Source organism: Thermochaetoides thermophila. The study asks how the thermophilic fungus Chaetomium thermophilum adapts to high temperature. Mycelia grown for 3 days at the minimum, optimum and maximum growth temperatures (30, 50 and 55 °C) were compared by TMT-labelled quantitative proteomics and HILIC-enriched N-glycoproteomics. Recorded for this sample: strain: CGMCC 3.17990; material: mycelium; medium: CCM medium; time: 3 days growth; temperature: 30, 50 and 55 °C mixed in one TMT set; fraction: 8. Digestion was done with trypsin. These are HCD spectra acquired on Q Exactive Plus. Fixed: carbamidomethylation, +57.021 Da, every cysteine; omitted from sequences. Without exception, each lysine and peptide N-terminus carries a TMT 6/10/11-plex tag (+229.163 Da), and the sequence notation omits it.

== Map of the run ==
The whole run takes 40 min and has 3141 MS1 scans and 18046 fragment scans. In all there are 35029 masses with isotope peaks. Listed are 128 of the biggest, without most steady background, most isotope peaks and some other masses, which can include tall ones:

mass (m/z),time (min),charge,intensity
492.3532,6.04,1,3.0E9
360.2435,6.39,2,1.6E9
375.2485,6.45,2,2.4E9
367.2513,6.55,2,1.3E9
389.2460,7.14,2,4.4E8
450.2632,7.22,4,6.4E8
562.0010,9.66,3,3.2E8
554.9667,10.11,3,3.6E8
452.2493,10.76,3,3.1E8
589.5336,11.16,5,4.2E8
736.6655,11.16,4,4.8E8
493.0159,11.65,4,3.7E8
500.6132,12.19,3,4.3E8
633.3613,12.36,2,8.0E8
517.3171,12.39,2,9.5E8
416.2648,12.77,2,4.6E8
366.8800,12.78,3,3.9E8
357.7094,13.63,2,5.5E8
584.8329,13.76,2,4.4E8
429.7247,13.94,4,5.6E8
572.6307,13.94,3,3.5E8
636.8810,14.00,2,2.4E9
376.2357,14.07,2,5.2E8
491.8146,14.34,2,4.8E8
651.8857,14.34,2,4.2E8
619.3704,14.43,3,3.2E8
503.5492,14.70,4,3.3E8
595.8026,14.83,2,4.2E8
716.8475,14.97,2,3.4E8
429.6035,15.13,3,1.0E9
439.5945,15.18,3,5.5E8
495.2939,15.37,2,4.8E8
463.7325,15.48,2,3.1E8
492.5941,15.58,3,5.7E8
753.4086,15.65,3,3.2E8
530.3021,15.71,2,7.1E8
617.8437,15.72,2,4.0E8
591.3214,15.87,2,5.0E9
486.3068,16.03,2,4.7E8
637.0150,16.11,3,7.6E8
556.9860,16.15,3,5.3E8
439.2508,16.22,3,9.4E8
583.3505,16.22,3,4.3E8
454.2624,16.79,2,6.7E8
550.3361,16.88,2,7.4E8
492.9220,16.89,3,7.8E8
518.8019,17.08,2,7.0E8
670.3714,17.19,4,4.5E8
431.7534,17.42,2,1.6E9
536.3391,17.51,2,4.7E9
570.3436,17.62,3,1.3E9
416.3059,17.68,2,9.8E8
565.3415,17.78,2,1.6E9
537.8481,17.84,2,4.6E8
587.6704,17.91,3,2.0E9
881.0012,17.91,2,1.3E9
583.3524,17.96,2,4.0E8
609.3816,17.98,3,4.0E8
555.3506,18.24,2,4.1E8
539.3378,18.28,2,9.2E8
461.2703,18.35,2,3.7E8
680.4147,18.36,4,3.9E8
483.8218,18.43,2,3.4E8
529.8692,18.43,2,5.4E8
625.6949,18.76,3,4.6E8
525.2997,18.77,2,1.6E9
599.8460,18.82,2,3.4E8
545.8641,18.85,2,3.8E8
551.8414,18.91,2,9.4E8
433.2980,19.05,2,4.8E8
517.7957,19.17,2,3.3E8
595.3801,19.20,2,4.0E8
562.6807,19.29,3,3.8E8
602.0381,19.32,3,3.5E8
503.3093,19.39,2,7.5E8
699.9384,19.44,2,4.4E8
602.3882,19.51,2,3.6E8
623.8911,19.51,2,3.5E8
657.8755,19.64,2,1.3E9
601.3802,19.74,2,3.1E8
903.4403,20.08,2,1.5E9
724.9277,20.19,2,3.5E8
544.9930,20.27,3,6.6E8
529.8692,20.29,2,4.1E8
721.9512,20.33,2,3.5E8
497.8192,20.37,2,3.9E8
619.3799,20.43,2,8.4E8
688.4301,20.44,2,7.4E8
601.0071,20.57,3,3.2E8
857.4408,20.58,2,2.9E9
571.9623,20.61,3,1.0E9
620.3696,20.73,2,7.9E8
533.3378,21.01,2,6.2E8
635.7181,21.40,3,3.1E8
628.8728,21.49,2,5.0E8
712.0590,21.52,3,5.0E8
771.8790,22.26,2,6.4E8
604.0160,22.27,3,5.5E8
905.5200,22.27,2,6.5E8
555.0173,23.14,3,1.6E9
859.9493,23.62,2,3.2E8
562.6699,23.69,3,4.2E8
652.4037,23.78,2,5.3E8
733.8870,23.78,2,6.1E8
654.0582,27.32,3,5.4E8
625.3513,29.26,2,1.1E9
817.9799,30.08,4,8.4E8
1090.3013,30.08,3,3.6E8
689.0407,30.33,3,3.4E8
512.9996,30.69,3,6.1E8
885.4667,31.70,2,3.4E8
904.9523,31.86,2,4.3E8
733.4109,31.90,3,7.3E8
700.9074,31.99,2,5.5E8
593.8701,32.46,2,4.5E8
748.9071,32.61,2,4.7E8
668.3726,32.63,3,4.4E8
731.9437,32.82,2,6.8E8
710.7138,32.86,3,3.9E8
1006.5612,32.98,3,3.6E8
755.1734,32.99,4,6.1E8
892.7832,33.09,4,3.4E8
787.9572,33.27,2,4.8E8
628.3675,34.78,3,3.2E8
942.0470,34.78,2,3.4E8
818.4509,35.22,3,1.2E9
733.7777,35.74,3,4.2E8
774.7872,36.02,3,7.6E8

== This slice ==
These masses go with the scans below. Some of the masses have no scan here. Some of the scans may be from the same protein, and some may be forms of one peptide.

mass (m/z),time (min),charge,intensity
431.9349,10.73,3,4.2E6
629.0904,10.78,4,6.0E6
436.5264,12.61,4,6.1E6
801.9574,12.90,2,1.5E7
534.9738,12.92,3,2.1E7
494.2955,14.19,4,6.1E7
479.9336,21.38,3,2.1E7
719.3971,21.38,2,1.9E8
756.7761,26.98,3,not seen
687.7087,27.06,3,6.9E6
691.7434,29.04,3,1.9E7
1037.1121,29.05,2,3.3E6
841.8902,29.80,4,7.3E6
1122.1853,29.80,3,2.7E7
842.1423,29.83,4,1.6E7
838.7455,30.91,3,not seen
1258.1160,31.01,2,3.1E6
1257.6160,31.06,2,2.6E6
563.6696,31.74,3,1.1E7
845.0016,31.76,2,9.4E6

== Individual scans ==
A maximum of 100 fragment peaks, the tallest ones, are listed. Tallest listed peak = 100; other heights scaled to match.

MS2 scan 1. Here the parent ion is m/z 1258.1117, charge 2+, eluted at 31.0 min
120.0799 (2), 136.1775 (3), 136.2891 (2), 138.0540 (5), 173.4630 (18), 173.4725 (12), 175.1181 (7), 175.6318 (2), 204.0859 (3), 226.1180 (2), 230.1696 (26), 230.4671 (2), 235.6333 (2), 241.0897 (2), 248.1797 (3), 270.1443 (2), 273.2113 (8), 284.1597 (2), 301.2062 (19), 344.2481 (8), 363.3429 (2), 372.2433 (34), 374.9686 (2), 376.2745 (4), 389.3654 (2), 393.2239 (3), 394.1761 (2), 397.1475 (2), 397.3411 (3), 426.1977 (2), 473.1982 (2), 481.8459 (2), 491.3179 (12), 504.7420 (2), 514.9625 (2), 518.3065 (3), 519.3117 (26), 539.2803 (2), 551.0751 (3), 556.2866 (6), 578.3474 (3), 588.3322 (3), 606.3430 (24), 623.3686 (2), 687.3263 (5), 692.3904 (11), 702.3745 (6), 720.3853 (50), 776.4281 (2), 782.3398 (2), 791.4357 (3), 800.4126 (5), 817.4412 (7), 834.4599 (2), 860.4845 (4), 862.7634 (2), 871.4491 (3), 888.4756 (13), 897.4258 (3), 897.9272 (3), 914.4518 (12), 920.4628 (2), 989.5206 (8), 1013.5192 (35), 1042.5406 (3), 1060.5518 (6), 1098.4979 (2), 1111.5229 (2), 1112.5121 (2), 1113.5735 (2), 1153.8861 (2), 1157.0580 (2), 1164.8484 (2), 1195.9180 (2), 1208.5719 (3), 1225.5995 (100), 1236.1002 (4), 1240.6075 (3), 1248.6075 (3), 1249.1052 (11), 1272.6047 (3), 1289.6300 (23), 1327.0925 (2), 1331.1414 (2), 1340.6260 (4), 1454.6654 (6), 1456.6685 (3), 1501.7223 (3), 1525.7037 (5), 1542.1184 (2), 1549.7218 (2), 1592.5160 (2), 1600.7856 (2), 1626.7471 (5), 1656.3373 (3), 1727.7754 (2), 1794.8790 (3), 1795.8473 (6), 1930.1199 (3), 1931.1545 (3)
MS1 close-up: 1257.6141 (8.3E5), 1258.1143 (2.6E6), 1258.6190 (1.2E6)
Likeliest peptide: AAFSNPATANDPDVNLMYFAR as its M+1 isotope 99%
Fragment matches: 120.08 -> imm(F) | 175.12 -> y1+ | 230.17 -> whole tag | 270.14 -> internal PAT | 273.21 -> a1+ | 301.21 -> b1+ | 344.25 -> a2+ | 372.24 -> b2+ | 393.22 -> y3+ | 426.20 -> internal PDVN | 491.32 -> a3+ | 519.31 -> b3+ | 539.28 -> internal PDVNL | 556.29 -> y4+ | 578.35 -> a4+ | 588.33 -> b4-H2O+ | 606.34 -> b4+ | 687.33 -> y5+ | 692.39 -> a5+ | 702.37 -> b5-H2O+ | 720.39 -> b5+ | 800.41 -> y6+ | 817.44 -> b6+ | 860.48 -> a7+ | 871.45 -> b7-NH3+ | 888.48 -> b7+ | 897.43 -> y7-NH3+ | 897.93 -> y16++ | 914.45 -> y7+ | 989.52 -> b8+ | 1013.52 -> y8+ | 1042.54 -> b9-H2O+ | 1060.55 -> b9+ | 1111.52 -> y9-NH3+ | 1208.57 -> y10-NH3+ | 1225.60 -> y10+ | 1248.61 -> precursor-H2O++ | 1249.11 -> precursor-NH3++ | 1272.60 -> b11-NH3+ | 1289.63 -> b11+ | 1340.63 -> y11+ | 1454.67 -> y12+ | 1525.70 -> y13+ | 1600.79 -> b14+ | 1626.75 -> y14+

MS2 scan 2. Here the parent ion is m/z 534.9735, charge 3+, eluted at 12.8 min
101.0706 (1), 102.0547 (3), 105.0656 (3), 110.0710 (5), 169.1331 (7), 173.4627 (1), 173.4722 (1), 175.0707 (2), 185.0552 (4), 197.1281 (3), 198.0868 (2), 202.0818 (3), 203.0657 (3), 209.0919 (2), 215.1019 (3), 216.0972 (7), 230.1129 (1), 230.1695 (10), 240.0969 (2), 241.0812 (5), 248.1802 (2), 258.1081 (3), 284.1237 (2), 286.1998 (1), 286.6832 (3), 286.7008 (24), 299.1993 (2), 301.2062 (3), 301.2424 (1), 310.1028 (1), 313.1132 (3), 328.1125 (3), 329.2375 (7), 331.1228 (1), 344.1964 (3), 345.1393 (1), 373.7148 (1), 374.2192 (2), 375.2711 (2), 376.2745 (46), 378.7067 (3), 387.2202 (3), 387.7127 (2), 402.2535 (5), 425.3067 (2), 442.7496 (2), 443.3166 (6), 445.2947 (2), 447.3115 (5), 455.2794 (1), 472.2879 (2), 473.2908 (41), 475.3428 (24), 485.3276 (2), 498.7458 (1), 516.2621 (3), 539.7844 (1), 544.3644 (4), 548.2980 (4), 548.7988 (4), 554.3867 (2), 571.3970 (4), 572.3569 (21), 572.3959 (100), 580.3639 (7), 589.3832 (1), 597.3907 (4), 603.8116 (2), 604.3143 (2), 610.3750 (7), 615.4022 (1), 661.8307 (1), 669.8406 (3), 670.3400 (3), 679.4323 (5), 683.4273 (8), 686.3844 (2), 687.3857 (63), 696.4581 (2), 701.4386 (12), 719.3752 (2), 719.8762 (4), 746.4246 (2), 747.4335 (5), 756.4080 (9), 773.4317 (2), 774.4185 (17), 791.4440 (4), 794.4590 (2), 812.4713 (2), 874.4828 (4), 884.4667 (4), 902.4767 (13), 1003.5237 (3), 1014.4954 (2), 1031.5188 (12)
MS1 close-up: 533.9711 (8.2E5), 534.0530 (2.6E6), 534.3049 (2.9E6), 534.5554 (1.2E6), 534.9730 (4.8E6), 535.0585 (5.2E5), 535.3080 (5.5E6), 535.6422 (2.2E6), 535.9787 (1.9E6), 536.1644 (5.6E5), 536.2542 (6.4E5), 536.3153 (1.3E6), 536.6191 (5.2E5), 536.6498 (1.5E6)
Likeliest peptide: ATAVDSQEPVK 99%
Fragment matches: 101.07 -> imm(Q) | 102.05 -> imm(E) | 169.13 -> internal PV-CO | 175.07 -> internal DS-CO | 185.06 -> internal DS-H2O | 197.13 -> internal PV | 198.09 -> internal SQ-H2O | 203.07 -> internal DS | 215.10 -> internal VD | 216.10 -> internal SQ | 230.11 -> internal QE-CO | 230.17 -> whole tag | 240.10 -> internal QE-H2O | 258.11 -> internal QE | 286.70 -> y3++ | 301.21 -> b1+ | 313.11 -> internal DSQ-H2O | 331.12 -> internal DSQ | 345.14 -> internal SQE | 376.27 -> y1+ | 402.25 -> b2+ | 445.29 -> a3+ | 455.28 -> b3-H2O+ | 473.29 -> b3+ | 475.34 -> y2+ | 544.36 -> a4+ | 554.39 -> y3-H2O+ | 572.36 -> b4+ | 572.40 -> y3+ | 683.43 -> y4-H2O+ | 687.39 -> b5+ | 701.44 -> y4+ | 746.42 -> a6+ | 756.41 -> b6-H2O+ | 774.42 -> b6+ | 812.47 -> y5-NH3+ | 874.48 -> a7+ | 884.47 -> b7-H2O+ | 902.48 -> b7+ | 1003.52 -> a8+ | 1014.50 -> b8-NH3+ | 1031.52 -> b8+

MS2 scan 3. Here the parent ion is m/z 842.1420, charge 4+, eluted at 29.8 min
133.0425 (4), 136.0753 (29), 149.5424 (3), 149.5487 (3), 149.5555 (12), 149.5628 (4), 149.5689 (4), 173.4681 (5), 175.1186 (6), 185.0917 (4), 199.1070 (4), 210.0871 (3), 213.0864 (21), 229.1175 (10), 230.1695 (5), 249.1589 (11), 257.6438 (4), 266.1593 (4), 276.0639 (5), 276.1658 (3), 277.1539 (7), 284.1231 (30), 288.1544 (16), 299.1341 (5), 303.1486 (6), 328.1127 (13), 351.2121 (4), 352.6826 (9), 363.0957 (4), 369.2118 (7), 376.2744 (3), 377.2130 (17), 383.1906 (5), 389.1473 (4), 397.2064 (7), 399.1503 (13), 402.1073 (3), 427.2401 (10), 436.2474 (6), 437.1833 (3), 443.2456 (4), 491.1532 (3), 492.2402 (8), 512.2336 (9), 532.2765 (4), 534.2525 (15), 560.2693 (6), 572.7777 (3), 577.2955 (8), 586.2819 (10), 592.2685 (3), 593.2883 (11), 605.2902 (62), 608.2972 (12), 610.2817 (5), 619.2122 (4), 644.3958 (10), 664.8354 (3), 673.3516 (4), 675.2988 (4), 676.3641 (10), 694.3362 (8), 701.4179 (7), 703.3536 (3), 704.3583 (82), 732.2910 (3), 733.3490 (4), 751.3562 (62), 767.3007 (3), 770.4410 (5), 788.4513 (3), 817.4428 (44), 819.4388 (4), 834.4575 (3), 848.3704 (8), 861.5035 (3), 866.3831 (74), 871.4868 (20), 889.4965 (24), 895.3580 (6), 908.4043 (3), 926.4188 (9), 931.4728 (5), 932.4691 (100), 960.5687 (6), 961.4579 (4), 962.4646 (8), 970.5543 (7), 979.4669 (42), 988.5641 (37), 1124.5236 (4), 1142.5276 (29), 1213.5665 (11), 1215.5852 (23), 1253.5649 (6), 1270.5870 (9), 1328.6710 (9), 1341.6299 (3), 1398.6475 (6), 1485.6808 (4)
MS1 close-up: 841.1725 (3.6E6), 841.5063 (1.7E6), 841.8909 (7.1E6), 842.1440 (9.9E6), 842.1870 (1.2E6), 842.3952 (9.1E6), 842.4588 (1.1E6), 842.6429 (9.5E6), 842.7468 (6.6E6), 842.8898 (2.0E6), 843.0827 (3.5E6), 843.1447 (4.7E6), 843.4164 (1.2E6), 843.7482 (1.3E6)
Likeliest peptide: GSCAVIDPDAIYLCDSGAQYLDGTTDTTR as its M+1 isotope 99%
Fragment matches: 133.04 -> imm(C(cam)) | 136.08 -> imm(Y) | 175.12 -> y1+ | 185.09 -> internal DP-CO | 213.09 -> internal DP | 229.12 -> internal ID | 230.17 -> whole tag | 249.16 -> internal IY-CO | 276.06 -> internal CD | 276.17 -> y2+ | 277.15 -> internal IY | 284.12 -> internal PDA | 328.11 -> internal DPD | 363.10 -> internal CDS | 377.21 -> y3+ | 389.15 -> internal LCD | 397.21 -> internal PDAI | 399.15 -> internal DPDA | 437.18 -> internal YLC | 492.24 -> y4+ | 534.25 -> b3+ | 560.27 -> internal PDAIY | 577.30 -> a4+ | 593.29 -> y5+ | 605.29 -> b4+ | 673.35 -> internal PDAIYL | 676.36 -> a5+ | 694.34 -> y6+ | 704.36 -> b5+ | 733.35 -> y7-H2O+ | 751.36 -> y7+ | 817.44 -> b6+ | 848.37 -> y8-H2O+ | 866.38 -> y8+ | 932.47 -> b7+ | 961.46 -> y9-H2O+ | 962.46 -> y9-H2O+ iso1 | 979.47 -> y9+ | 1124.52 -> y10-H2O+ | 1142.53 -> y10+ | 1215.59 -> b10+ | 1253.56 -> y11-NH3+ | 1270.59 -> y11+ | 1328.67 -> b11+ | 1341.63 -> y12+ | 1398.65 -> y13+ | 1485.68 -> y14+

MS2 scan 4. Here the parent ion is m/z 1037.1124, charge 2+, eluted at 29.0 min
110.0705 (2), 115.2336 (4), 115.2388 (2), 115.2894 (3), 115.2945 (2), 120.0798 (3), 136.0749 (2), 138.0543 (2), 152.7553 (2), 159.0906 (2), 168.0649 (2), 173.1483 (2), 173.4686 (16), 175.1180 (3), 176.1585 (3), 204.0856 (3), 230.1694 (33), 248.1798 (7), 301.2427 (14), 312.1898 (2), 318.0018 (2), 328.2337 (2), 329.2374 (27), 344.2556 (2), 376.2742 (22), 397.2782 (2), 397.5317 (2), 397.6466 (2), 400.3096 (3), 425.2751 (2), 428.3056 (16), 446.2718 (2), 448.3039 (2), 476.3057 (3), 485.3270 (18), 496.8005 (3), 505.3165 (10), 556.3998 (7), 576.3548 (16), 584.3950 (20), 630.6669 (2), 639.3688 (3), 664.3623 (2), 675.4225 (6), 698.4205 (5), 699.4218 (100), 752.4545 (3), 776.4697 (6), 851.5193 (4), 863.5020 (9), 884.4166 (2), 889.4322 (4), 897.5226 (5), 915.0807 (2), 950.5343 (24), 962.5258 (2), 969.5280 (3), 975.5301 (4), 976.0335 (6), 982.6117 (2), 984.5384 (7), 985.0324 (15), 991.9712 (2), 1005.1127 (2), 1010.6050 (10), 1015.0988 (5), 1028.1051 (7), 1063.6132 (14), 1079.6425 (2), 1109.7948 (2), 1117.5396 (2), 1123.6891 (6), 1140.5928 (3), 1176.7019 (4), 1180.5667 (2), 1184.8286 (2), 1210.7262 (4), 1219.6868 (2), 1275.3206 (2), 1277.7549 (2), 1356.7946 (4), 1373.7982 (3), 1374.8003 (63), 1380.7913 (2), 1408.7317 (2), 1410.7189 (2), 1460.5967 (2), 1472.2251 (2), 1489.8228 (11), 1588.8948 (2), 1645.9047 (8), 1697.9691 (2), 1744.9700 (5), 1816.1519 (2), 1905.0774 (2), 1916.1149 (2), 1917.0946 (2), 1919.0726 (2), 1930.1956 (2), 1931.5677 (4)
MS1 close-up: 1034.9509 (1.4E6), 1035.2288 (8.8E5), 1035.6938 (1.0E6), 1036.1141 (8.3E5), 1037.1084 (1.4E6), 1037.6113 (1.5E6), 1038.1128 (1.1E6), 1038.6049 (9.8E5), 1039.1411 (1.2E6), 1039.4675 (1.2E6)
Likeliest peptide: VVGVDPTLISSTVAEK 99%
Fragment matches: 230.17 -> whole tag | 301.24 -> a1+ | 312.19 -> internal PTL | 329.24 -> b1+ | 376.27 -> y1+ | 400.31 -> a2+ | 425.28 -> internal PTLI | 428.31 -> b2+ | 485.33 -> b3+ | 505.32 -> y2+ | 556.40 -> a4+ | 576.35 -> y3+ | 584.40 -> b4+ | 675.42 -> y4+ | 699.42 -> b5+ | 776.47 -> y5+ | 863.50 -> y6+ | 897.52 -> b7+ | 950.53 -> y7+ | 982.61 -> a8+ | 1010.61 -> b8+ | 1028.11 -> precursor-H2O++ | 1063.61 -> y8+ | 1123.69 -> b9+ | 1176.70 -> y9+ | 1210.73 -> b10+ | 1277.75 -> y10+ | 1356.79 -> y11-H2O+ | 1374.80 -> y11+ | 1380.79 -> b12-H2O+ | 1489.82 -> y12+ | 1588.89 -> y13+ | 1645.90 -> y14+ | 1744.97 -> y15+

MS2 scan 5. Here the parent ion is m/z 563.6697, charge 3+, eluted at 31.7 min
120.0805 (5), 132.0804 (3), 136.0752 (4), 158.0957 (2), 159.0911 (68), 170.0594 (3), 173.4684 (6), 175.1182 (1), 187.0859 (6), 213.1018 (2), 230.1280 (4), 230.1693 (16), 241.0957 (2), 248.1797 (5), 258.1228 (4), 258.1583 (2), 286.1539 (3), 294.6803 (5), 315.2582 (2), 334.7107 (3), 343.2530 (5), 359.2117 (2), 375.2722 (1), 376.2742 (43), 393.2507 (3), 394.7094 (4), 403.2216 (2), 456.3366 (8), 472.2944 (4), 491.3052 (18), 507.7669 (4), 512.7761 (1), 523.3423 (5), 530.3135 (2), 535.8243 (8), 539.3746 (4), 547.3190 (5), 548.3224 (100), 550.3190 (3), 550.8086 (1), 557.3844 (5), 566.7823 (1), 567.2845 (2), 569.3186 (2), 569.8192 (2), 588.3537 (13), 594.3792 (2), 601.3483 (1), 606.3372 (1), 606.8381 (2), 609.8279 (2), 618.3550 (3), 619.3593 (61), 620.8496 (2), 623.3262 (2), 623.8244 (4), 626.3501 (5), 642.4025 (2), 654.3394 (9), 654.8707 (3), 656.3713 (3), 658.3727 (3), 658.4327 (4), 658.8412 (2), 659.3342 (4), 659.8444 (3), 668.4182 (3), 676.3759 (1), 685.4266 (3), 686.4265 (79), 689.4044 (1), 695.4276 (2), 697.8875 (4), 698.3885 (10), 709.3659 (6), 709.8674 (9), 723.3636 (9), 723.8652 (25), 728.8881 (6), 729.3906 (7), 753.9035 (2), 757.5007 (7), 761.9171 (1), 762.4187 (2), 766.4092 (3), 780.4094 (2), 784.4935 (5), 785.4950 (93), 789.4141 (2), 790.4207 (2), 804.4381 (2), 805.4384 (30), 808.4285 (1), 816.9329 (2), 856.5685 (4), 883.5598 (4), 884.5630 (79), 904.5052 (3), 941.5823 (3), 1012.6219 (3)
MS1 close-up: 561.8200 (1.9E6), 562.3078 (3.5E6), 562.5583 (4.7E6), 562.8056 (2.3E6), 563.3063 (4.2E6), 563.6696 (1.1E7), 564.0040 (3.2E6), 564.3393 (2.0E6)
Likeliest peptide: LITEVVWAGDK 99%
Fragment matches: 159.09 -> imm(W) | 230.13 -> internal WA-CO | 230.17 -> whole tag | 258.12 -> internal WA | 258.16 -> internal VW-CO | 286.15 -> internal VW | 315.26 -> a1+ | 343.25 -> b1+ | 376.27 -> y1+ | 394.71 -> y5-NH3++ | 403.22 -> y5++ | 456.34 -> b2+ | 491.31 -> y2+ | 530.31 -> y3-H2O+ | 539.37 -> b3-H2O+ | 548.32 -> y3+ | 557.38 -> b3+ | 601.35 -> y4-H2O+ | 619.36 -> y4+ | 658.43 -> a4+ | 668.42 -> b4-H2O+ | 686.43 -> b4+ | 757.50 -> a5+ | 785.50 -> b5+ | 805.44 -> y5+ | 856.57 -> a6+ | 884.56 -> b6+ | 904.51 -> y6+

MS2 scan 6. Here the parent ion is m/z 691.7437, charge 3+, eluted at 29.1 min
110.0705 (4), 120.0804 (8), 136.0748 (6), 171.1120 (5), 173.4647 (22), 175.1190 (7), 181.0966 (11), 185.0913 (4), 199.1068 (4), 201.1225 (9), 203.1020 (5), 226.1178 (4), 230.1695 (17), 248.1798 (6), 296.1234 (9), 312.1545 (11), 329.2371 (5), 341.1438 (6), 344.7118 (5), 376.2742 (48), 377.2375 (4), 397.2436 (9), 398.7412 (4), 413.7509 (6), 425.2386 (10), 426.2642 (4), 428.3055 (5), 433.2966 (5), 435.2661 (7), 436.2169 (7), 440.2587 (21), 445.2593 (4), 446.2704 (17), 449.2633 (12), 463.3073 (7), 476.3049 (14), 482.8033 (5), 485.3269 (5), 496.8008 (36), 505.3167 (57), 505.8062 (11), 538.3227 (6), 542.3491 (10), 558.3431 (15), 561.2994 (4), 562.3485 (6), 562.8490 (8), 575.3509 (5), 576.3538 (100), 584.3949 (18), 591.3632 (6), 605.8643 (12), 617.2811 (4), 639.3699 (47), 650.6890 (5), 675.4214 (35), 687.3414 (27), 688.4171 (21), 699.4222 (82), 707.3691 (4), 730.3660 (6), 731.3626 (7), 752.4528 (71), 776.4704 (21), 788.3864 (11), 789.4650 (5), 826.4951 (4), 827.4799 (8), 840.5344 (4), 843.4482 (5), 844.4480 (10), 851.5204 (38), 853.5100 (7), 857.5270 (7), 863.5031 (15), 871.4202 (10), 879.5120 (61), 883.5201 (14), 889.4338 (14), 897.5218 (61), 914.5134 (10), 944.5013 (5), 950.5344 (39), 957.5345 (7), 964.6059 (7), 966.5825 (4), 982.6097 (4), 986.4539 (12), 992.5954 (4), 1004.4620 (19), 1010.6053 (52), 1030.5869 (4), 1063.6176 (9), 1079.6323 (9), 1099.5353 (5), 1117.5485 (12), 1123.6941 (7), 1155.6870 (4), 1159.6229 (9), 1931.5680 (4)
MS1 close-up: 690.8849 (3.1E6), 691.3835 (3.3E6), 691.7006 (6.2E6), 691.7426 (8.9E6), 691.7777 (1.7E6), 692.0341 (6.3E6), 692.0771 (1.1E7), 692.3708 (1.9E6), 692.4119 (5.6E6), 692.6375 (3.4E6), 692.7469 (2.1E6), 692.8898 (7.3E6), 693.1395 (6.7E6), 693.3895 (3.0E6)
Same neutral mass as scan 4, at another charge and at about the same time. The peaks in common include scan 4's y1+, y2+, y3+, y4+, y5+, y6+, y7+ and y8+.
Likeliest peptide: VVGVDPTLISSTVAEK 99%
Fragment matches: 171.11 -> internal VA | 181.10 -> internal PT-H2O | 199.11 -> internal PT | 201.12 -> internal IS | 230.17 -> whole tag | 312.15 -> internal VDP | 329.24 -> b1+ | 376.27 -> y1+ | 428.31 -> b2+ | 485.33 -> b3+ | 505.32 -> y2+ | 558.34 -> y3-H2O+ | 576.35 -> y3+ | 584.39 -> b4+ | 675.42 -> y4+ | 699.42 -> b5+ | 776.47 -> y5+ | 863.50 -> y6+ | 879.51 -> b7-H2O+ | 897.52 -> b7+ | 950.53 -> y7+ | 982.61 -> a8+ | 992.60 -> b8-H2O+ | 1010.61 -> b8+ | 1063.62 -> y8+ | 1123.69 -> b9+
Further peaks fit a co-eluting peptide: ALQVNAGFEPGADLGPVITPQSK [z=4] - 463.31 -> y2+ | 542.35 -> b3+ | 591.36 -> y3+ | 688.42 -> y4+ | 789.47 -> y5+ | 826.50 -> b6+ | 883.52 -> b7+ | 1030.59 -> b8+ | 1155.69 -> y9+ | 1159.62 -> b9+

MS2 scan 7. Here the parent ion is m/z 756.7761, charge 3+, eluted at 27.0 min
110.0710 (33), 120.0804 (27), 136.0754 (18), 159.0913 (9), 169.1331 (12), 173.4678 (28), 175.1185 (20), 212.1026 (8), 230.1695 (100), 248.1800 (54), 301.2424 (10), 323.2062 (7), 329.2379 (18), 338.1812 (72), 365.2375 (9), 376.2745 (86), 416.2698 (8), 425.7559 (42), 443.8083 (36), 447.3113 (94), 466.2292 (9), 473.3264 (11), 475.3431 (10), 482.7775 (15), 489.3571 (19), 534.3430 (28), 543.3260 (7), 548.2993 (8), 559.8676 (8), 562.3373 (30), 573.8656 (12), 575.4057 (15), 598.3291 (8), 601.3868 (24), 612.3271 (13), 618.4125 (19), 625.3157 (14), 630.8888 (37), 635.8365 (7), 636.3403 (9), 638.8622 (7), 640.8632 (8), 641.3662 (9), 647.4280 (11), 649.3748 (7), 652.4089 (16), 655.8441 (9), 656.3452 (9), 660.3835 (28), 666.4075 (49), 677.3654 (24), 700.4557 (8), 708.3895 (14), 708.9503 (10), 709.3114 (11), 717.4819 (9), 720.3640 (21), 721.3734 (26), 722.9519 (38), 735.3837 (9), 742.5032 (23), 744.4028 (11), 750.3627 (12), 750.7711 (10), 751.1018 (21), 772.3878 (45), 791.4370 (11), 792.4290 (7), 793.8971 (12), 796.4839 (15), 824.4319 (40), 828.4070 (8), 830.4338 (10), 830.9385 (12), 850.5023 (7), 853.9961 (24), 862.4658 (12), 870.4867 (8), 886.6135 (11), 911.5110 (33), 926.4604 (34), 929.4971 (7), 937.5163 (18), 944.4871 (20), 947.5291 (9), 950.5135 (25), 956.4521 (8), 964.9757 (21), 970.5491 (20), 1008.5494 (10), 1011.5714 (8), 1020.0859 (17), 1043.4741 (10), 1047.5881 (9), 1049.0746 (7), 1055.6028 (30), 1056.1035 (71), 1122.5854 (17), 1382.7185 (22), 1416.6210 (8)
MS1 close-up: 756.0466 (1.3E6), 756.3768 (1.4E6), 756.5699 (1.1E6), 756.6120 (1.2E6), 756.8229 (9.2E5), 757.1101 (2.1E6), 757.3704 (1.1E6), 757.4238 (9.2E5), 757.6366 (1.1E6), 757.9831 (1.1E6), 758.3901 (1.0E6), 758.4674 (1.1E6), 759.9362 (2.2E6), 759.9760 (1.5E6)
Likeliest peptide: VSIKPYNALFDDAK 99%
Fragment matches: 120.08 -> imm(F) | 136.08 -> imm(Y) | 230.17 -> whole tag | 301.24 -> a1+ | 329.24 -> b1+ | 376.27 -> y1+ | 416.27 -> b2+ | 443.81 -> b4++ | 447.31 -> y2+ | 562.34 -> y3+ | 573.87 -> b6++ | 630.89 -> b7++ | 666.41 -> b8++ | 677.37 -> y4+ | 722.95 -> b9++ | 750.77 -> precursor-H2O+++ | 751.10 -> precursor-NH3+++ | 796.48 -> b10++ | 824.43 -> y5+ | 854.00 -> b11++ | 870.49 -> y11++ | 886.61 -> b4+ | 911.51 -> b12++ | 937.52 -> y6+ | 970.55 -> y13++ | 1008.55 -> y7+ | 1122.59 -> y8+ | 1382.72 -> y10+

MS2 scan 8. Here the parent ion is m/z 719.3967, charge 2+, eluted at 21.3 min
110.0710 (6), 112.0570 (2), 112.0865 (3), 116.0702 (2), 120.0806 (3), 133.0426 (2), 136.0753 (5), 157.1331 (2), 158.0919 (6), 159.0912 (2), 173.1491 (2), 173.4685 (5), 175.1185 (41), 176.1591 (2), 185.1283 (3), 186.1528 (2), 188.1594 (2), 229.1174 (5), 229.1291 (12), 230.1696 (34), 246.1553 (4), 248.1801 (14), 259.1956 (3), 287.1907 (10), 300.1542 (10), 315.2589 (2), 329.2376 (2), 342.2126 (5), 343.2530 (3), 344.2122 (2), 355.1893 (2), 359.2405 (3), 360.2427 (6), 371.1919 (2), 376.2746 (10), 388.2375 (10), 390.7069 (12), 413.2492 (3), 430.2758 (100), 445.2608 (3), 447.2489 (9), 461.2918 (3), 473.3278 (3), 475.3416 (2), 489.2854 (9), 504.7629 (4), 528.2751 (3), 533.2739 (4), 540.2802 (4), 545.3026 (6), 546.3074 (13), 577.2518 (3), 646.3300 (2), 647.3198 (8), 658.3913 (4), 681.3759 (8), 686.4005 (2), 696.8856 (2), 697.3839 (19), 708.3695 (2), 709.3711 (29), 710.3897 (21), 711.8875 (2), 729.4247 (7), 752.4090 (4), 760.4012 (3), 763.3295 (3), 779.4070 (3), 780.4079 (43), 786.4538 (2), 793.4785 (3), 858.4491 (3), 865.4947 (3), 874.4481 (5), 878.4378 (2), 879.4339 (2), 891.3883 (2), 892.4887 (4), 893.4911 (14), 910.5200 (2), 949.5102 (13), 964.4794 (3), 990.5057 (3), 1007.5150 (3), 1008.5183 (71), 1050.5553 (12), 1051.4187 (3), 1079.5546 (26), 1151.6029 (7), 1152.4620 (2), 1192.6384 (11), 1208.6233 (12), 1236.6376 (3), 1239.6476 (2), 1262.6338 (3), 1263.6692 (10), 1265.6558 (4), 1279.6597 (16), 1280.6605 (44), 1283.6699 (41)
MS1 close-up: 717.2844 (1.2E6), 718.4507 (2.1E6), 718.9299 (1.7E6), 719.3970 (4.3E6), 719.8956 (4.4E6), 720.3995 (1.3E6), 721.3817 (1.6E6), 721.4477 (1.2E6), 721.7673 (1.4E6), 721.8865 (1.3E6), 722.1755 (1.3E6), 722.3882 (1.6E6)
Likeliest peptide: GTTGYAIDALAR 99%
Fragment matches: 112.09 -> imm(R-NH3) | 136.08 -> imm(Y) | 157.13 -> internal AI-CO | 158.09 -> y1-NH3+ | 175.12 -> y1+ | 185.13 -> internal AI | 229.12 -> internal ID | 229.13 -> y2-NH3+ | 230.17 -> whole tag | 246.16 -> y2+ | 259.20 -> a1+ | 287.19 -> b1+ | 300.15 -> internal AID | 342.21 -> y3-NH3+ | 359.24 -> y3+ | 360.24 -> a2+ | 371.19 -> internal AIDA | 388.24 -> b2+ | 413.25 -> y4-NH3+ | 430.28 -> y4+ | 461.29 -> a3+ | 489.29 -> b3+ | 528.28 -> y5-NH3+ | 545.30 -> y5+ | 546.31 -> b4+ | 658.39 -> y6+ | 681.38 -> a5+ | 709.37 -> b5+ | 710.39 -> precursor-H2O++ | 729.42 -> y7+ | 752.41 -> a6+ | 780.41 -> b6+ | 865.49 -> a7+ | 892.49 -> y8+ | 893.49 -> b7+ | 949.51 -> y9+ | 990.51 -> b8-H2O+ | 1008.52 -> b8+ | 1050.56 -> y10+ | 1079.55 -> b9+ | 1151.60 -> y11+ | 1192.64 -> b10+ | 1263.67 -> b11+

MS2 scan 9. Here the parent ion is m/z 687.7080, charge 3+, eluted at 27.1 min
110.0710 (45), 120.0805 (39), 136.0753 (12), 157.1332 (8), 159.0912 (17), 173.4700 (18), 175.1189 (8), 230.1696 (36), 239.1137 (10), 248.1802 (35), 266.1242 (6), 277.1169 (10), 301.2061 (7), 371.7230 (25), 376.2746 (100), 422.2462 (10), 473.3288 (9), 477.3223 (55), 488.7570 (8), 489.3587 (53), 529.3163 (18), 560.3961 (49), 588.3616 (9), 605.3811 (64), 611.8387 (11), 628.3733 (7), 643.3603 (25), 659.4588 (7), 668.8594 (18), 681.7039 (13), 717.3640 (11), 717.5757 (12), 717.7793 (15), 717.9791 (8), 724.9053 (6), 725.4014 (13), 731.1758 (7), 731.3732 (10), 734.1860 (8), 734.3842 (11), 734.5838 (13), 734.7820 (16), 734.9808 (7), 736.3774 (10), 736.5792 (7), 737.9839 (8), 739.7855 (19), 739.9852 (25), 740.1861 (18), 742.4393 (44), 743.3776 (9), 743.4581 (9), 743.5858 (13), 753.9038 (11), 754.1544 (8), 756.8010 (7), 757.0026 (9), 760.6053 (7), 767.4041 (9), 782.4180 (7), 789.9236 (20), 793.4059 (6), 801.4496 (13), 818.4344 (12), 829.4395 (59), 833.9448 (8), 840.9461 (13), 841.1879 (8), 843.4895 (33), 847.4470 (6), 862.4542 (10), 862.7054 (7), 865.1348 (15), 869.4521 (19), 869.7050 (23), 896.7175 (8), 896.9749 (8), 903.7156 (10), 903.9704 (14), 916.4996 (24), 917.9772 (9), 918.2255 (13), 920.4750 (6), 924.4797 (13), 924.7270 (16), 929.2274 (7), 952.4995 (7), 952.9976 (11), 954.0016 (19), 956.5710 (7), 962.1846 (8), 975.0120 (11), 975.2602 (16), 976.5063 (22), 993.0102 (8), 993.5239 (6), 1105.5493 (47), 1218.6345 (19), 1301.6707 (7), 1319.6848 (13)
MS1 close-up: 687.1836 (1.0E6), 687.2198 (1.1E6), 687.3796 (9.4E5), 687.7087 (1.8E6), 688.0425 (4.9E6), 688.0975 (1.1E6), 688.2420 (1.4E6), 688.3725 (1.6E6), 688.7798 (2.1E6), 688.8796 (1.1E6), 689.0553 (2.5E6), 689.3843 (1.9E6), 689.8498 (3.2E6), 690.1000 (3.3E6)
Likeliest peptide: ALDGGWFEITHQTK 99%
Fragment matches: 110.07 -> imm(H) | 120.08 -> imm(F) | 159.09 -> imm(W) | 230.17 -> whole tag | 239.11 -> internal TH | 266.12 -> internal HQ | 277.12 -> internal FE | 301.21 -> b1+ | 371.72 -> y4++ | 376.27 -> y1+ | 422.25 -> y5++ | 477.32 -> y2+ | 529.32 -> b3+ | 605.38 -> y3+ | 643.36 -> b5+ | 681.70 -> precursor-H2O+++ | 742.44 -> y4+ | 801.45 -> a6+ | 829.44 -> b6+ | 843.49 -> y5+ | 956.57 -> y6+ | 976.51 -> b7+ | 1105.55 -> b8+ | 1218.63 -> b9+ | 1301.67 -> b10-H2O+ | 1319.68 -> b10+

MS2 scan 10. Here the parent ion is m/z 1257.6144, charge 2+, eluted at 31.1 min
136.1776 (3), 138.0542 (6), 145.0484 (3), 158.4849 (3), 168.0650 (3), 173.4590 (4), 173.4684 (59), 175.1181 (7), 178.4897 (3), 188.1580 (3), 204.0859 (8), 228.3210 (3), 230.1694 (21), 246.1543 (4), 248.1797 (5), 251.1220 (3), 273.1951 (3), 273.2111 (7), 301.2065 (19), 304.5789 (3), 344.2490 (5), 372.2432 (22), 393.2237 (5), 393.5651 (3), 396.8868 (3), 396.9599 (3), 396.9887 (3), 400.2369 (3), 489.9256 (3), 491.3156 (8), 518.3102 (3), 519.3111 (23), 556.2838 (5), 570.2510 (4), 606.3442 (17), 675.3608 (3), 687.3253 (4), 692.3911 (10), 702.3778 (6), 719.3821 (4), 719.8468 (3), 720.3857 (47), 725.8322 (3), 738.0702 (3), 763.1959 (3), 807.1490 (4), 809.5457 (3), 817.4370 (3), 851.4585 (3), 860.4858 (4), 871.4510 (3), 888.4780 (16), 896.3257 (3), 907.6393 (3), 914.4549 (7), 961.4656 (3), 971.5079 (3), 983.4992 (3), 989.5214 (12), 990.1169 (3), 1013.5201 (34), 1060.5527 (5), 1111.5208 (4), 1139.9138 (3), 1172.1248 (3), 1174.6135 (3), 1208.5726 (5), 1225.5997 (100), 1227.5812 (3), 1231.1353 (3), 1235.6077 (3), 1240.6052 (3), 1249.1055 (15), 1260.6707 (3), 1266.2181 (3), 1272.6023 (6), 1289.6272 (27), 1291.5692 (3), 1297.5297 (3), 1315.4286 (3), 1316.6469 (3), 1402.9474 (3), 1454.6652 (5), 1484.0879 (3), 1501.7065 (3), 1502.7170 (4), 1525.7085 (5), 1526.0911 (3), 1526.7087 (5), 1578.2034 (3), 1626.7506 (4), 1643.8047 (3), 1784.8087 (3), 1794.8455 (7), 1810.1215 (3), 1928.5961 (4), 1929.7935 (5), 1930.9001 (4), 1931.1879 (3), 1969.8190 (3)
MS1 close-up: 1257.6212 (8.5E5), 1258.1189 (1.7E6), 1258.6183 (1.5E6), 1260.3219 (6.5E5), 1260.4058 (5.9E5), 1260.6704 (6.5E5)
Likeliest peptide: AAFSNPATANDPDVNLMYFAR 99%
Fragment matches: 175.12 -> y1+ | 230.17 -> whole tag | 246.15 -> y2+ | 273.21 -> a1+ | 301.21 -> b1+ | 344.25 -> a2+ | 372.24 -> b2+ | 393.22 -> y3+ | 491.32 -> a3+ | 519.31 -> b3+ | 556.28 -> y4+ | 570.25 -> internal PATAND | 606.34 -> b4+ | 687.33 -> y5+ | 692.39 -> a5+ | 702.38 -> b5-H2O+ | 720.39 -> b5+ | 817.44 -> b6+ | 860.49 -> a7+ | 871.45 -> b7-NH3+ | 888.48 -> b7+ | 914.45 -> y7+ | 971.51 -> b8-H2O+ | 989.52 -> b8+ | 1013.52 -> y8+ | 1060.55 -> b9+ | 1111.52 -> y9-NH3+ | 1208.57 -> y10-NH3+ | 1225.60 -> y10+ | 1249.11 -> precursor-NH3++ | 1272.60 -> b11-NH3+ | 1289.63 -> b11+ | 1454.67 -> y12+ | 1501.71 -> b13+ | 1502.72 -> b13+ iso1 | 1525.71 -> y13+ | 1526.71 -> y13+ iso1 | 1626.75 -> y14+ | 1794.85 -> y16+

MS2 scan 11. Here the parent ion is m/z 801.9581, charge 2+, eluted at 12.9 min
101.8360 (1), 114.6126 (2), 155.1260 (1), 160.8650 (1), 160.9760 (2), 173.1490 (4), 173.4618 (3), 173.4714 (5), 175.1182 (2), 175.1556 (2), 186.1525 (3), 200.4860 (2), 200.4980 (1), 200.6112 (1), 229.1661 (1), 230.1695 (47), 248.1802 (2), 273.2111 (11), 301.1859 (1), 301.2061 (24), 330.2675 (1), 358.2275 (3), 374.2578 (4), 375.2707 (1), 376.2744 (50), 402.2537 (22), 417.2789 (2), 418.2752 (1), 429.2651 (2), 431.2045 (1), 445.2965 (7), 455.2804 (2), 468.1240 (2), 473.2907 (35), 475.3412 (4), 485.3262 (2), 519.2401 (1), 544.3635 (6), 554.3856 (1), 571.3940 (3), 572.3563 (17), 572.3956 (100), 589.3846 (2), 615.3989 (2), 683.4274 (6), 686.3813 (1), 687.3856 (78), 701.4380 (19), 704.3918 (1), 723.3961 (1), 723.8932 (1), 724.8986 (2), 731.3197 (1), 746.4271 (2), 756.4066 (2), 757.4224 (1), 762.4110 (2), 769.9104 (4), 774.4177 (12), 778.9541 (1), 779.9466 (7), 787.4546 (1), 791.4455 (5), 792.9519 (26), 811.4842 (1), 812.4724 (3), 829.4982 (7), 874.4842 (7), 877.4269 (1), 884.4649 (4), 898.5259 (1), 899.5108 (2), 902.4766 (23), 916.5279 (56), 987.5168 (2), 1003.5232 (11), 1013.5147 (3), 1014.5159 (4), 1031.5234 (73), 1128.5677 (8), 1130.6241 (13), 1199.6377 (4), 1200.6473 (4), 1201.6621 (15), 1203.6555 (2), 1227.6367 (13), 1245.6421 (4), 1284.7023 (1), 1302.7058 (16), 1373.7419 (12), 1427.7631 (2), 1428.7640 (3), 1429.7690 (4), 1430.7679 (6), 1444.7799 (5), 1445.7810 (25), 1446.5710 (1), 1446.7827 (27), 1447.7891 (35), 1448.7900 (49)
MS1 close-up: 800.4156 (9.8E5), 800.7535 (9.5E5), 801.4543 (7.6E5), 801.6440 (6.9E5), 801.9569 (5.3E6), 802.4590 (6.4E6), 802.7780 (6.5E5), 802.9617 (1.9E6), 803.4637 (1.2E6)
The same neutral mass as scan 2, in a different charge state and at about the same time. Recurring here: scan 2's b5+, b6+, b7+, b8+, y1+, y2+, y3+ and y4+.
Likeliest peptide: ATAVDSQEPVK 99%
Fragment matches: 230.17 -> whole tag | 273.21 -> a1+ | 301.21 -> b1+ | 374.26 -> a2+ | 376.27 -> y1+ | 402.25 -> b2+ | 445.30 -> a3+ | 455.28 -> b3-H2O+ | 473.29 -> b3+ | 475.34 -> y2+ | 544.36 -> a4+ | 554.39 -> y3-H2O+ | 572.36 -> b4+ | 572.40 -> y3+ | 683.43 -> y4-H2O+ | 687.39 -> b5+ | 701.44 -> y4+ | 746.43 -> a6+ | 756.41 -> b6-H2O+ | 774.42 -> b6+ | 792.95 -> precursor-H2O++ | 811.48 -> y5-H2O+ | 812.47 -> y5-NH3+ | 829.50 -> y5+ | 874.48 -> a7+ | 884.46 -> b7-H2O+ | 902.48 -> b7+ | 916.53 -> y6+ | 1003.52 -> a8+ | 1013.51 -> b8-H2O+ | 1031.52 -> b8+ | 1128.57 -> b9+ | 1130.62 -> y8+ | 1199.64 -> a10+ | 1200.65 -> a10+ iso1 | 1201.66 -> y9+ | 1227.64 -> b10+ | 1284.70 -> y10-H2O+ | 1302.71 -> y10+

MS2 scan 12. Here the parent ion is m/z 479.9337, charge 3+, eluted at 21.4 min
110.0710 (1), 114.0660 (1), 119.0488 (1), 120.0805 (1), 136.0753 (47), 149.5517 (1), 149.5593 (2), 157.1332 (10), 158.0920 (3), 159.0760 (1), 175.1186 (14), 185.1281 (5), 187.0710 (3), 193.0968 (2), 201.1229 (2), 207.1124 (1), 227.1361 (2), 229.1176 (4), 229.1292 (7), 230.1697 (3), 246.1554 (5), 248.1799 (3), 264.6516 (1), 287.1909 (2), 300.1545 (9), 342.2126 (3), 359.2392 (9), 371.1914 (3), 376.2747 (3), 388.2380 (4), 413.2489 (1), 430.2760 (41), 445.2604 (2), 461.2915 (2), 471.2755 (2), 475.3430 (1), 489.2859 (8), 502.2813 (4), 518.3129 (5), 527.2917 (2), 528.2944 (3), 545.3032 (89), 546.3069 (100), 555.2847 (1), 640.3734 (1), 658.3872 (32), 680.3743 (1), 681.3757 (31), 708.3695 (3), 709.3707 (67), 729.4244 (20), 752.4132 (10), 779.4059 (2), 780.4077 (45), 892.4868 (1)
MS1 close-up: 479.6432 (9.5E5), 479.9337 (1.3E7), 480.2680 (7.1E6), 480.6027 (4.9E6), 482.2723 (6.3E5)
The same neutral mass as scan 8, in a different charge state and at about the same time. Recurring here: that scan's y1+, y2+, y3+, y4+, y5+, y6+, y7+ and y8+.
Likeliest peptide: GTTGYAIDALAR 99%
Fragment matches: 136.08 -> imm(Y) | 157.13 -> internal AI-CO | 158.09 -> y1-NH3+ | 159.08 -> internal TG | 175.12 -> y1+ | 185.13 -> internal AI | 187.07 -> internal DA | 201.12 -> internal ID-CO | 229.12 -> internal ID | 229.13 -> y2-NH3+ | 230.17 -> whole tag | 246.16 -> y2+ | 287.19 -> b1+ | 300.15 -> internal AID | 342.21 -> y3-NH3+ | 359.24 -> y3+ | 371.19 -> internal AIDA | 388.24 -> b2+ | 413.25 -> y4-NH3+ | 430.28 -> y4+ | 461.29 -> a3+ | 471.28 -> b3-H2O+ | 489.29 -> b3+ | 518.31 -> a4+ | 527.29 -> y5-H2O+ | 528.29 -> b4-H2O+ | 545.30 -> y5+ | 546.31 -> b4+ | 640.37 -> y6-H2O+ | 658.39 -> y6+ | 681.38 -> a5+ | 709.37 -> b5+ | 729.42 -> y7+ | 752.41 -> a6+ | 780.41 -> b6+ | 892.49 -> y8+

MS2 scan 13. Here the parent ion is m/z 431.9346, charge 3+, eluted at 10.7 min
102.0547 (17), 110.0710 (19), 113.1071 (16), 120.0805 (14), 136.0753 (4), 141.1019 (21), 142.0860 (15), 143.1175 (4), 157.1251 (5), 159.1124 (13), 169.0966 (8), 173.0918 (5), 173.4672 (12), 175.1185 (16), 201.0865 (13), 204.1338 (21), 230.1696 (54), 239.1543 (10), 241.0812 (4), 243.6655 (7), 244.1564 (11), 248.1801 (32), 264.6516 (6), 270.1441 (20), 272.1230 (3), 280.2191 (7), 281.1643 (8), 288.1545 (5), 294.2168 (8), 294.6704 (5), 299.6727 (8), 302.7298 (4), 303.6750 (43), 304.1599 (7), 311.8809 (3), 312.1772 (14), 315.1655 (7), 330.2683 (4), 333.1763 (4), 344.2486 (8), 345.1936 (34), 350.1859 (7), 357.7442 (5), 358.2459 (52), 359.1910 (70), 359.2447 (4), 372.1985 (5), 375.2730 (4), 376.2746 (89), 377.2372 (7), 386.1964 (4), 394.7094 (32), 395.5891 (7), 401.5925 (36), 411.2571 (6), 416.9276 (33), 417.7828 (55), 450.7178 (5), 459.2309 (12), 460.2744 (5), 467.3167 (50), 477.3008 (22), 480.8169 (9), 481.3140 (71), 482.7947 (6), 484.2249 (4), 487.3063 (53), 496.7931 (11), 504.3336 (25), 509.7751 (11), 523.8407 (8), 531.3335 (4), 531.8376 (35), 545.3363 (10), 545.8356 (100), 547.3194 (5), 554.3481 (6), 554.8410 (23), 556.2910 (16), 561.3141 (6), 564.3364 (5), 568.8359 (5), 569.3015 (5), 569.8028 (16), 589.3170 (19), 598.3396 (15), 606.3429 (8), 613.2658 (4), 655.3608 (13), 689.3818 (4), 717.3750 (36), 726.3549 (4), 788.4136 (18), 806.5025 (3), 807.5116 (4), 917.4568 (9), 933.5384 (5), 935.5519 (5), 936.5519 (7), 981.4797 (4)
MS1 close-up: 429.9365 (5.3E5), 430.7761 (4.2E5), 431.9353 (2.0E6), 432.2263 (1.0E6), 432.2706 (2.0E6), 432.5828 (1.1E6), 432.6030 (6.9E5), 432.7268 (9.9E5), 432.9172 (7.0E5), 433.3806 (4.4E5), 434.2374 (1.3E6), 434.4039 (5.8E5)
Likeliest peptide: unidentified

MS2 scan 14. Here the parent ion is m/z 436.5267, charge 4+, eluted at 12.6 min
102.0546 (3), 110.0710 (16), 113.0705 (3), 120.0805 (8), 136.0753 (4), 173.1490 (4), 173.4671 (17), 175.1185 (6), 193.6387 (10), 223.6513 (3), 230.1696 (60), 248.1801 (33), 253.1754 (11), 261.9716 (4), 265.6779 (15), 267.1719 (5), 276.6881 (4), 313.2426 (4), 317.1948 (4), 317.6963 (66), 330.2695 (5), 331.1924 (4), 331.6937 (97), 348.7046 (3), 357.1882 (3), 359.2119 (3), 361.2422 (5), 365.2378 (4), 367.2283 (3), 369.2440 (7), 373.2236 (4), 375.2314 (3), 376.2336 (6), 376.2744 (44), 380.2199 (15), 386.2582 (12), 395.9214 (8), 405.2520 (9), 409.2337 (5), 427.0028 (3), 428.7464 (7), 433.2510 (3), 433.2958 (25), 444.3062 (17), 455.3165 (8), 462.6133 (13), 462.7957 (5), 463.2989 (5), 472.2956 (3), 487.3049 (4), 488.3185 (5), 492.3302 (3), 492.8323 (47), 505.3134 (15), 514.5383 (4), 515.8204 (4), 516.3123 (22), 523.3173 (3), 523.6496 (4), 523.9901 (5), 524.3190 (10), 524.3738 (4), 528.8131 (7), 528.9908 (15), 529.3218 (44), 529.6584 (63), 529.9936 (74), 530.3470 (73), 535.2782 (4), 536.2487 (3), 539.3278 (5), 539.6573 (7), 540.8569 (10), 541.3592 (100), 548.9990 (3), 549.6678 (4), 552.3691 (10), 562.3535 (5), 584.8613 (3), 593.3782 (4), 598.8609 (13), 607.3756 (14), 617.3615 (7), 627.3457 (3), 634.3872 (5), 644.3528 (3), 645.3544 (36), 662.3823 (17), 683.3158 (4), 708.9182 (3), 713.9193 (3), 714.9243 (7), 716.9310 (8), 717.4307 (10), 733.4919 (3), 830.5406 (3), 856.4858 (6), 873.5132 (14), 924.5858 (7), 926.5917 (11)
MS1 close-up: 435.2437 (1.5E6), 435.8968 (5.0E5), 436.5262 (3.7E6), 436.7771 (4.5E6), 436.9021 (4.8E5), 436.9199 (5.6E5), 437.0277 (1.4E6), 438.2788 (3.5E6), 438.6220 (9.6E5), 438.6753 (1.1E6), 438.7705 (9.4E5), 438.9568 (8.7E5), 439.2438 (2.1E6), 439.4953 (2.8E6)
Likeliest peptide: RFEPPKPGK 99%
Fragment matches: 102.05 -> imm(E) | 120.08 -> imm(F) | 193.64 -> b1++ | 230.17 -> whole tag | 265.68 -> y3++ | 267.17 -> b2++ | 331.69 -> b3++ | 361.24 -> y6+++ | 376.27 -> y1+ | 380.22 -> b4++ | 405.25 -> b6+++ | 428.75 -> b5++ | 433.30 -> y2+ | 444.31 -> y4++ | 455.32 -> internal PK | 492.83 -> y5++ | 516.31 -> b2-NH3+ | 530.35 -> y3+ | 541.36 -> y6++ | 552.37 -> internal PPK | 598.86 -> b6-NH3++ | 607.38 -> b6++ | 634.39 -> a3+ | 645.35 -> b3-NH3+ | 662.38 -> b3+ | 856.49 -> b5+

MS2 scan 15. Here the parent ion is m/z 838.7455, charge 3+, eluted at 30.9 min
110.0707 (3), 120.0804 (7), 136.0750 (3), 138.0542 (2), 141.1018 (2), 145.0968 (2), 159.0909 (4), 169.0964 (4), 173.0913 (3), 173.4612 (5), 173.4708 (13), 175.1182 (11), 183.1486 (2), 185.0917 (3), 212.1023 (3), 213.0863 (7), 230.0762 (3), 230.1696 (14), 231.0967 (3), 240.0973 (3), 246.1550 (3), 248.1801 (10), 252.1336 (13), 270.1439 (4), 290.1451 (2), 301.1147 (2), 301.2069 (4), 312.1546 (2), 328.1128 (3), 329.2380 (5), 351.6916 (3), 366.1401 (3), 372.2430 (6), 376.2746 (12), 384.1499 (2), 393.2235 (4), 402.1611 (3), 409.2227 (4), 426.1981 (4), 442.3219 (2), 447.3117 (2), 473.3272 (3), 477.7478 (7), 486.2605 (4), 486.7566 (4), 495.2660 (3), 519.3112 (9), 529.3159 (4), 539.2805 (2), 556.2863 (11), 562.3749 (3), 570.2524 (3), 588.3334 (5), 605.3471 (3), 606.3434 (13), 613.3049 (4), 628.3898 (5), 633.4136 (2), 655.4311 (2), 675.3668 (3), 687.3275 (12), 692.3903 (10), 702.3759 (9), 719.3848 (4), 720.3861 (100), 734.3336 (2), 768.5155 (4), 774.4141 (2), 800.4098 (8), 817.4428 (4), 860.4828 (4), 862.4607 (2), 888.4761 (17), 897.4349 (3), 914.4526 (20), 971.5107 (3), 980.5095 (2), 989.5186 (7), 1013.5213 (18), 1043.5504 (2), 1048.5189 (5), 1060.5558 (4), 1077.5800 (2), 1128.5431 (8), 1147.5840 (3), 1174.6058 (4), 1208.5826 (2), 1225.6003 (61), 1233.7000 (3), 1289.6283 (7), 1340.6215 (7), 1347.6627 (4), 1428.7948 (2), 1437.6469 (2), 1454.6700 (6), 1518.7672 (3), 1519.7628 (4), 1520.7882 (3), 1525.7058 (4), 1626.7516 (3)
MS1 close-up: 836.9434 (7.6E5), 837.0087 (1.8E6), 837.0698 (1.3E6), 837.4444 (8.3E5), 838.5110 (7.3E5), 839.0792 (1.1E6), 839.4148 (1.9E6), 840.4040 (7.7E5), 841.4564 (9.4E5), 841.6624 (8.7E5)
The same neutral mass as scan 10, in a different charge state and at about the same time. The peaks in common include that scan's y4+, y5+, y7+, y8+, y10+, y12+, y13+ and y14+.
Likeliest peptide: AAFSNPATANDPDVNLMYFAR 99%
Fragment matches: 120.08 -> imm(F) | 136.08 -> imm(Y) | 141.10 -> internal PA-CO | 145.10 -> internal AT-CO | 169.10 -> internal PA | 173.09 -> internal AT | 175.12 -> y1+ | 185.09 -> internal DP-CO | 212.10 -> internal NP | 213.09 -> internal DP | 230.08 -> internal ND | 230.17 -> whole tag | 246.16 -> y2+ | 252.13 -> internal PAT-H2O | 270.14 -> internal PAT | 301.11 -> internal AND | 301.21 -> b1+ | 312.15 -> internal PDV | 328.11 -> internal DPD | 372.24 -> b2+ | 393.22 -> y3+ | 402.16 -> internal TAND | 426.20 -> internal PDVN | 519.31 -> b3+ | 539.28 -> internal PDVNL | 556.29 -> y4+ | 570.25 -> internal PATAND | 588.33 -> b4-H2O+ | 606.34 -> b4+ | 613.30 -> y10++ | 687.33 -> y5+ | 692.39 -> a5+ | 702.38 -> b5-H2O+ | 720.39 -> b5+ | 800.41 -> y6+ | 817.44 -> b6+ | 860.48 -> a7+ | 888.48 -> b7+ | 914.45 -> y7+ | 971.51 -> b8-H2O+ | 989.52 -> b8+ | 1013.52 -> y8+ | 1060.56 -> b9+ | 1128.54 -> y9+ | 1174.61 -> b10+ | 1208.58 -> y10-NH3+ | 1225.60 -> y10+ | 1289.63 -> b11+ | 1340.62 -> y11+ | 1437.65 -> y12-NH3+ | 1454.67 -> y12+ | 1525.71 -> y13+ | 1626.75 -> y14+

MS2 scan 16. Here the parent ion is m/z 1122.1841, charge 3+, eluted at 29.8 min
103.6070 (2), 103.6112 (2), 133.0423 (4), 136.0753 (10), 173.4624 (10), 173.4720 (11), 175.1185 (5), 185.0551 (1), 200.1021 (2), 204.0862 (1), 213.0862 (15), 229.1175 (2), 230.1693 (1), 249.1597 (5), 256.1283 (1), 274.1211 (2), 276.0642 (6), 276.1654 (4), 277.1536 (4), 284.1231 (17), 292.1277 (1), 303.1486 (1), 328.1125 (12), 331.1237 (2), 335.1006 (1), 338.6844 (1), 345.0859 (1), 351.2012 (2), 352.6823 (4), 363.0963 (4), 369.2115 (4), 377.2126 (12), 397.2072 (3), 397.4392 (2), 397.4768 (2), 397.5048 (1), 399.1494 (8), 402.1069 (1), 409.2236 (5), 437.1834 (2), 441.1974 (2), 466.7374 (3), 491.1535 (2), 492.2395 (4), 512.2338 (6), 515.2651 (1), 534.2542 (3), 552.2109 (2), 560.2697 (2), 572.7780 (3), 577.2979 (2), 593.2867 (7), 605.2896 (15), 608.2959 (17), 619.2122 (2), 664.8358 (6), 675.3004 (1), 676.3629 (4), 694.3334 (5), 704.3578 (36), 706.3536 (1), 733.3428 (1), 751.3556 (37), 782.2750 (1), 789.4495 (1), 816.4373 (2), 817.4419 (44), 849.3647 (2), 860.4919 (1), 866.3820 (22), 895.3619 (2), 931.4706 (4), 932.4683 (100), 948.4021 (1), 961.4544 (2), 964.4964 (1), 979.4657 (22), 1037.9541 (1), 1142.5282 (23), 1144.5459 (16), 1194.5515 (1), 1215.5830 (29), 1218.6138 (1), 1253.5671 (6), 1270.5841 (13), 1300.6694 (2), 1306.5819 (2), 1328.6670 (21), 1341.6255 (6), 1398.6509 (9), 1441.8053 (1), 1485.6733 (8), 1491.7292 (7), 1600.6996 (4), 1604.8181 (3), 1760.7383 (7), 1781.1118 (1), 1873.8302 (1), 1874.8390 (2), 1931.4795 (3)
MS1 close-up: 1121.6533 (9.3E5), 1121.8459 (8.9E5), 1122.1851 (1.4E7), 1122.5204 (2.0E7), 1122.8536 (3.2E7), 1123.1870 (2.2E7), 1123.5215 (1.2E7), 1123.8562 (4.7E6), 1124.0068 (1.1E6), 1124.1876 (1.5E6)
Likeliest peptide: GSCAVIDPDAIYLCDSGAQYLDGTTDTTR 99%
Fragment matches: 133.04 -> imm(C(cam)) | 136.08 -> imm(Y) | 175.12 -> y1+ | 200.10 -> internal AQ | 213.09 -> internal DP | 229.12 -> internal ID | 230.17 -> whole tag | 249.16 -> internal IY-CO | 274.12 -> internal LC | 276.06 -> internal CD | 276.17 -> y2+ | 277.15 -> internal IY | 284.12 -> internal PDA | 292.13 -> internal QY | 328.11 -> internal DPD | 331.12 -> internal DSGA | 345.09 -> internal CDS-H2O | 363.10 -> internal CDS | 377.21 -> y3+ | 397.21 -> internal PDAI | 399.15 -> internal DPDA | 437.18 -> internal YLC | 441.20 -> internal IDPD | 492.24 -> y4+ | 534.25 -> b3+ | 552.21 -> internal YLCD | 560.27 -> internal PDAIY | 577.30 -> a4+ | 593.29 -> y5+ | 605.29 -> b4+ | 676.36 -> a5+ | 694.33 -> y6+ | 704.36 -> b5+ | 733.34 -> y7-H2O+ | 751.36 -> y7+ | 789.45 -> a6+ | 817.44 -> b6+ | 866.38 -> y8+ | 932.47 -> b7+ | 961.45 -> y9-H2O+ | 979.47 -> y9+ | 1142.53 -> y10+ | 1144.55 -> b9+ | 1215.58 -> b10+ | 1253.57 -> y11-NH3+ | 1270.58 -> y11+ | 1300.67 -> a11+ | 1328.67 -> b11+ | 1341.63 -> y12+ | 1398.65 -> y13+ | 1485.67 -> y14+ | 1491.73 -> b12+ | 1600.70 -> y15+ | 1604.82 -> b13+ | 1760.74 -> y16+ | 1873.83 -> y17+ | 1874.84 -> y17+ iso1

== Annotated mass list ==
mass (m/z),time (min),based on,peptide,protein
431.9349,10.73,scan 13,unlabelled,-
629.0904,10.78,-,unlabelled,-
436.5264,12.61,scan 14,RFEPPKPGK,"TRAM, LAG1 and CLN8 domain-containing protein (G0RZK4)"
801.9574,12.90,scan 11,ATAVDSQEPVK,"TRAM, LAG1 and CLN8 domain-containing protein (G0RZK4)"
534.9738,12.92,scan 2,ATAVDSQEPVK,"TRAM, LAG1 and CLN8 domain-containing protein (G0RZK4)"
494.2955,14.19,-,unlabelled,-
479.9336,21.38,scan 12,GTTGYAIDALAR,Probable Xaa-Pro aminopeptidase P (G0S4E0)
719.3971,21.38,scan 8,GTTGYAIDALAR,Probable Xaa-Pro aminopeptidase P (G0S4E0)
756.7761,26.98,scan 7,VSIKPYNALFDDAK,Probable Xaa-Pro aminopeptidase P (G0S4E0)
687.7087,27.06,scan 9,ALDGGWFEITHQTK,Probable dipeptidyl-aminopeptidase B (G0SHR4)
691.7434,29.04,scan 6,VVGVDPTLISSTVAEK,Probable Xaa-Pro aminopeptidase P (G0S4E0)
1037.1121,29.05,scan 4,VVGVDPTLISSTVAEK,Probable Xaa-Pro aminopeptidase P (G0S4E0)
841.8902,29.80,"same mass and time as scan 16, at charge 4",GSCAVIDPDAIYLCDSGAQYLDGTTDTTR,Probable Xaa-Pro aminopeptidase P (G0S4E0)
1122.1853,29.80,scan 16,GSCAVIDPDAIYLCDSGAQYLDGTTDTTR,Probable Xaa-Pro aminopeptidase P (G0S4E0)
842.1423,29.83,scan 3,GSCAVIDPDAIYLCDSGAQYLDGTTDTTR as its M+1 isotope,Probable Xaa-Pro aminopeptidase P (G0S4E0)
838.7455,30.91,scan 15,AAFSNPATANDPDVNLMYFAR,"TRAM, LAG1 and CLN8 domain-containing protein (G0RZK4)"
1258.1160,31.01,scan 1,AAFSNPATANDPDVNLMYFAR as its M+1 isotope,"TRAM, LAG1 and CLN8 domain-containing protein (G0RZK4)"
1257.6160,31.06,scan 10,AAFSNPATANDPDVNLMYFAR,"TRAM, LAG1 and CLN8 domain-containing protein (G0RZK4)"
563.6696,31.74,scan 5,LITEVVWAGDK,Probable dipeptidyl-aminopeptidase B (G0SHR4)
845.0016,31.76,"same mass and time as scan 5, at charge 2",LITEVVWAGDK,Probable dipeptidyl-aminopeptidase B (G0SHR4)

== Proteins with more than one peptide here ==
- Scans 1, 2, 10, 11, 14 and 15: 3 peptides of TRAM, LAG1 and CLN8 domain-containing protein (CTHT_0003270, G0RZK4, Chaetomium thermophilum). These scans cover residues 244-264, 302-310 and 319-329 of its 352 residues.
- Scans 3, 4, 6, 7, 8, 12 and 16: 4 peptides of Probable Xaa-Pro aminopeptidase P (CTHT_0022480, G0S4E0, Chaetomium thermophilum). These scans cover residues 210-225, 351-364, 497-525 and 558-569 of its 714 residues.
- Scans 5 and 9: 2 peptides of Probable dipeptidyl-aminopeptidase B (CTHT_0073090, G0SHR4, Chaetomium thermophilum). These scans cover residues 436-446 and 481-494 of its 923 residues.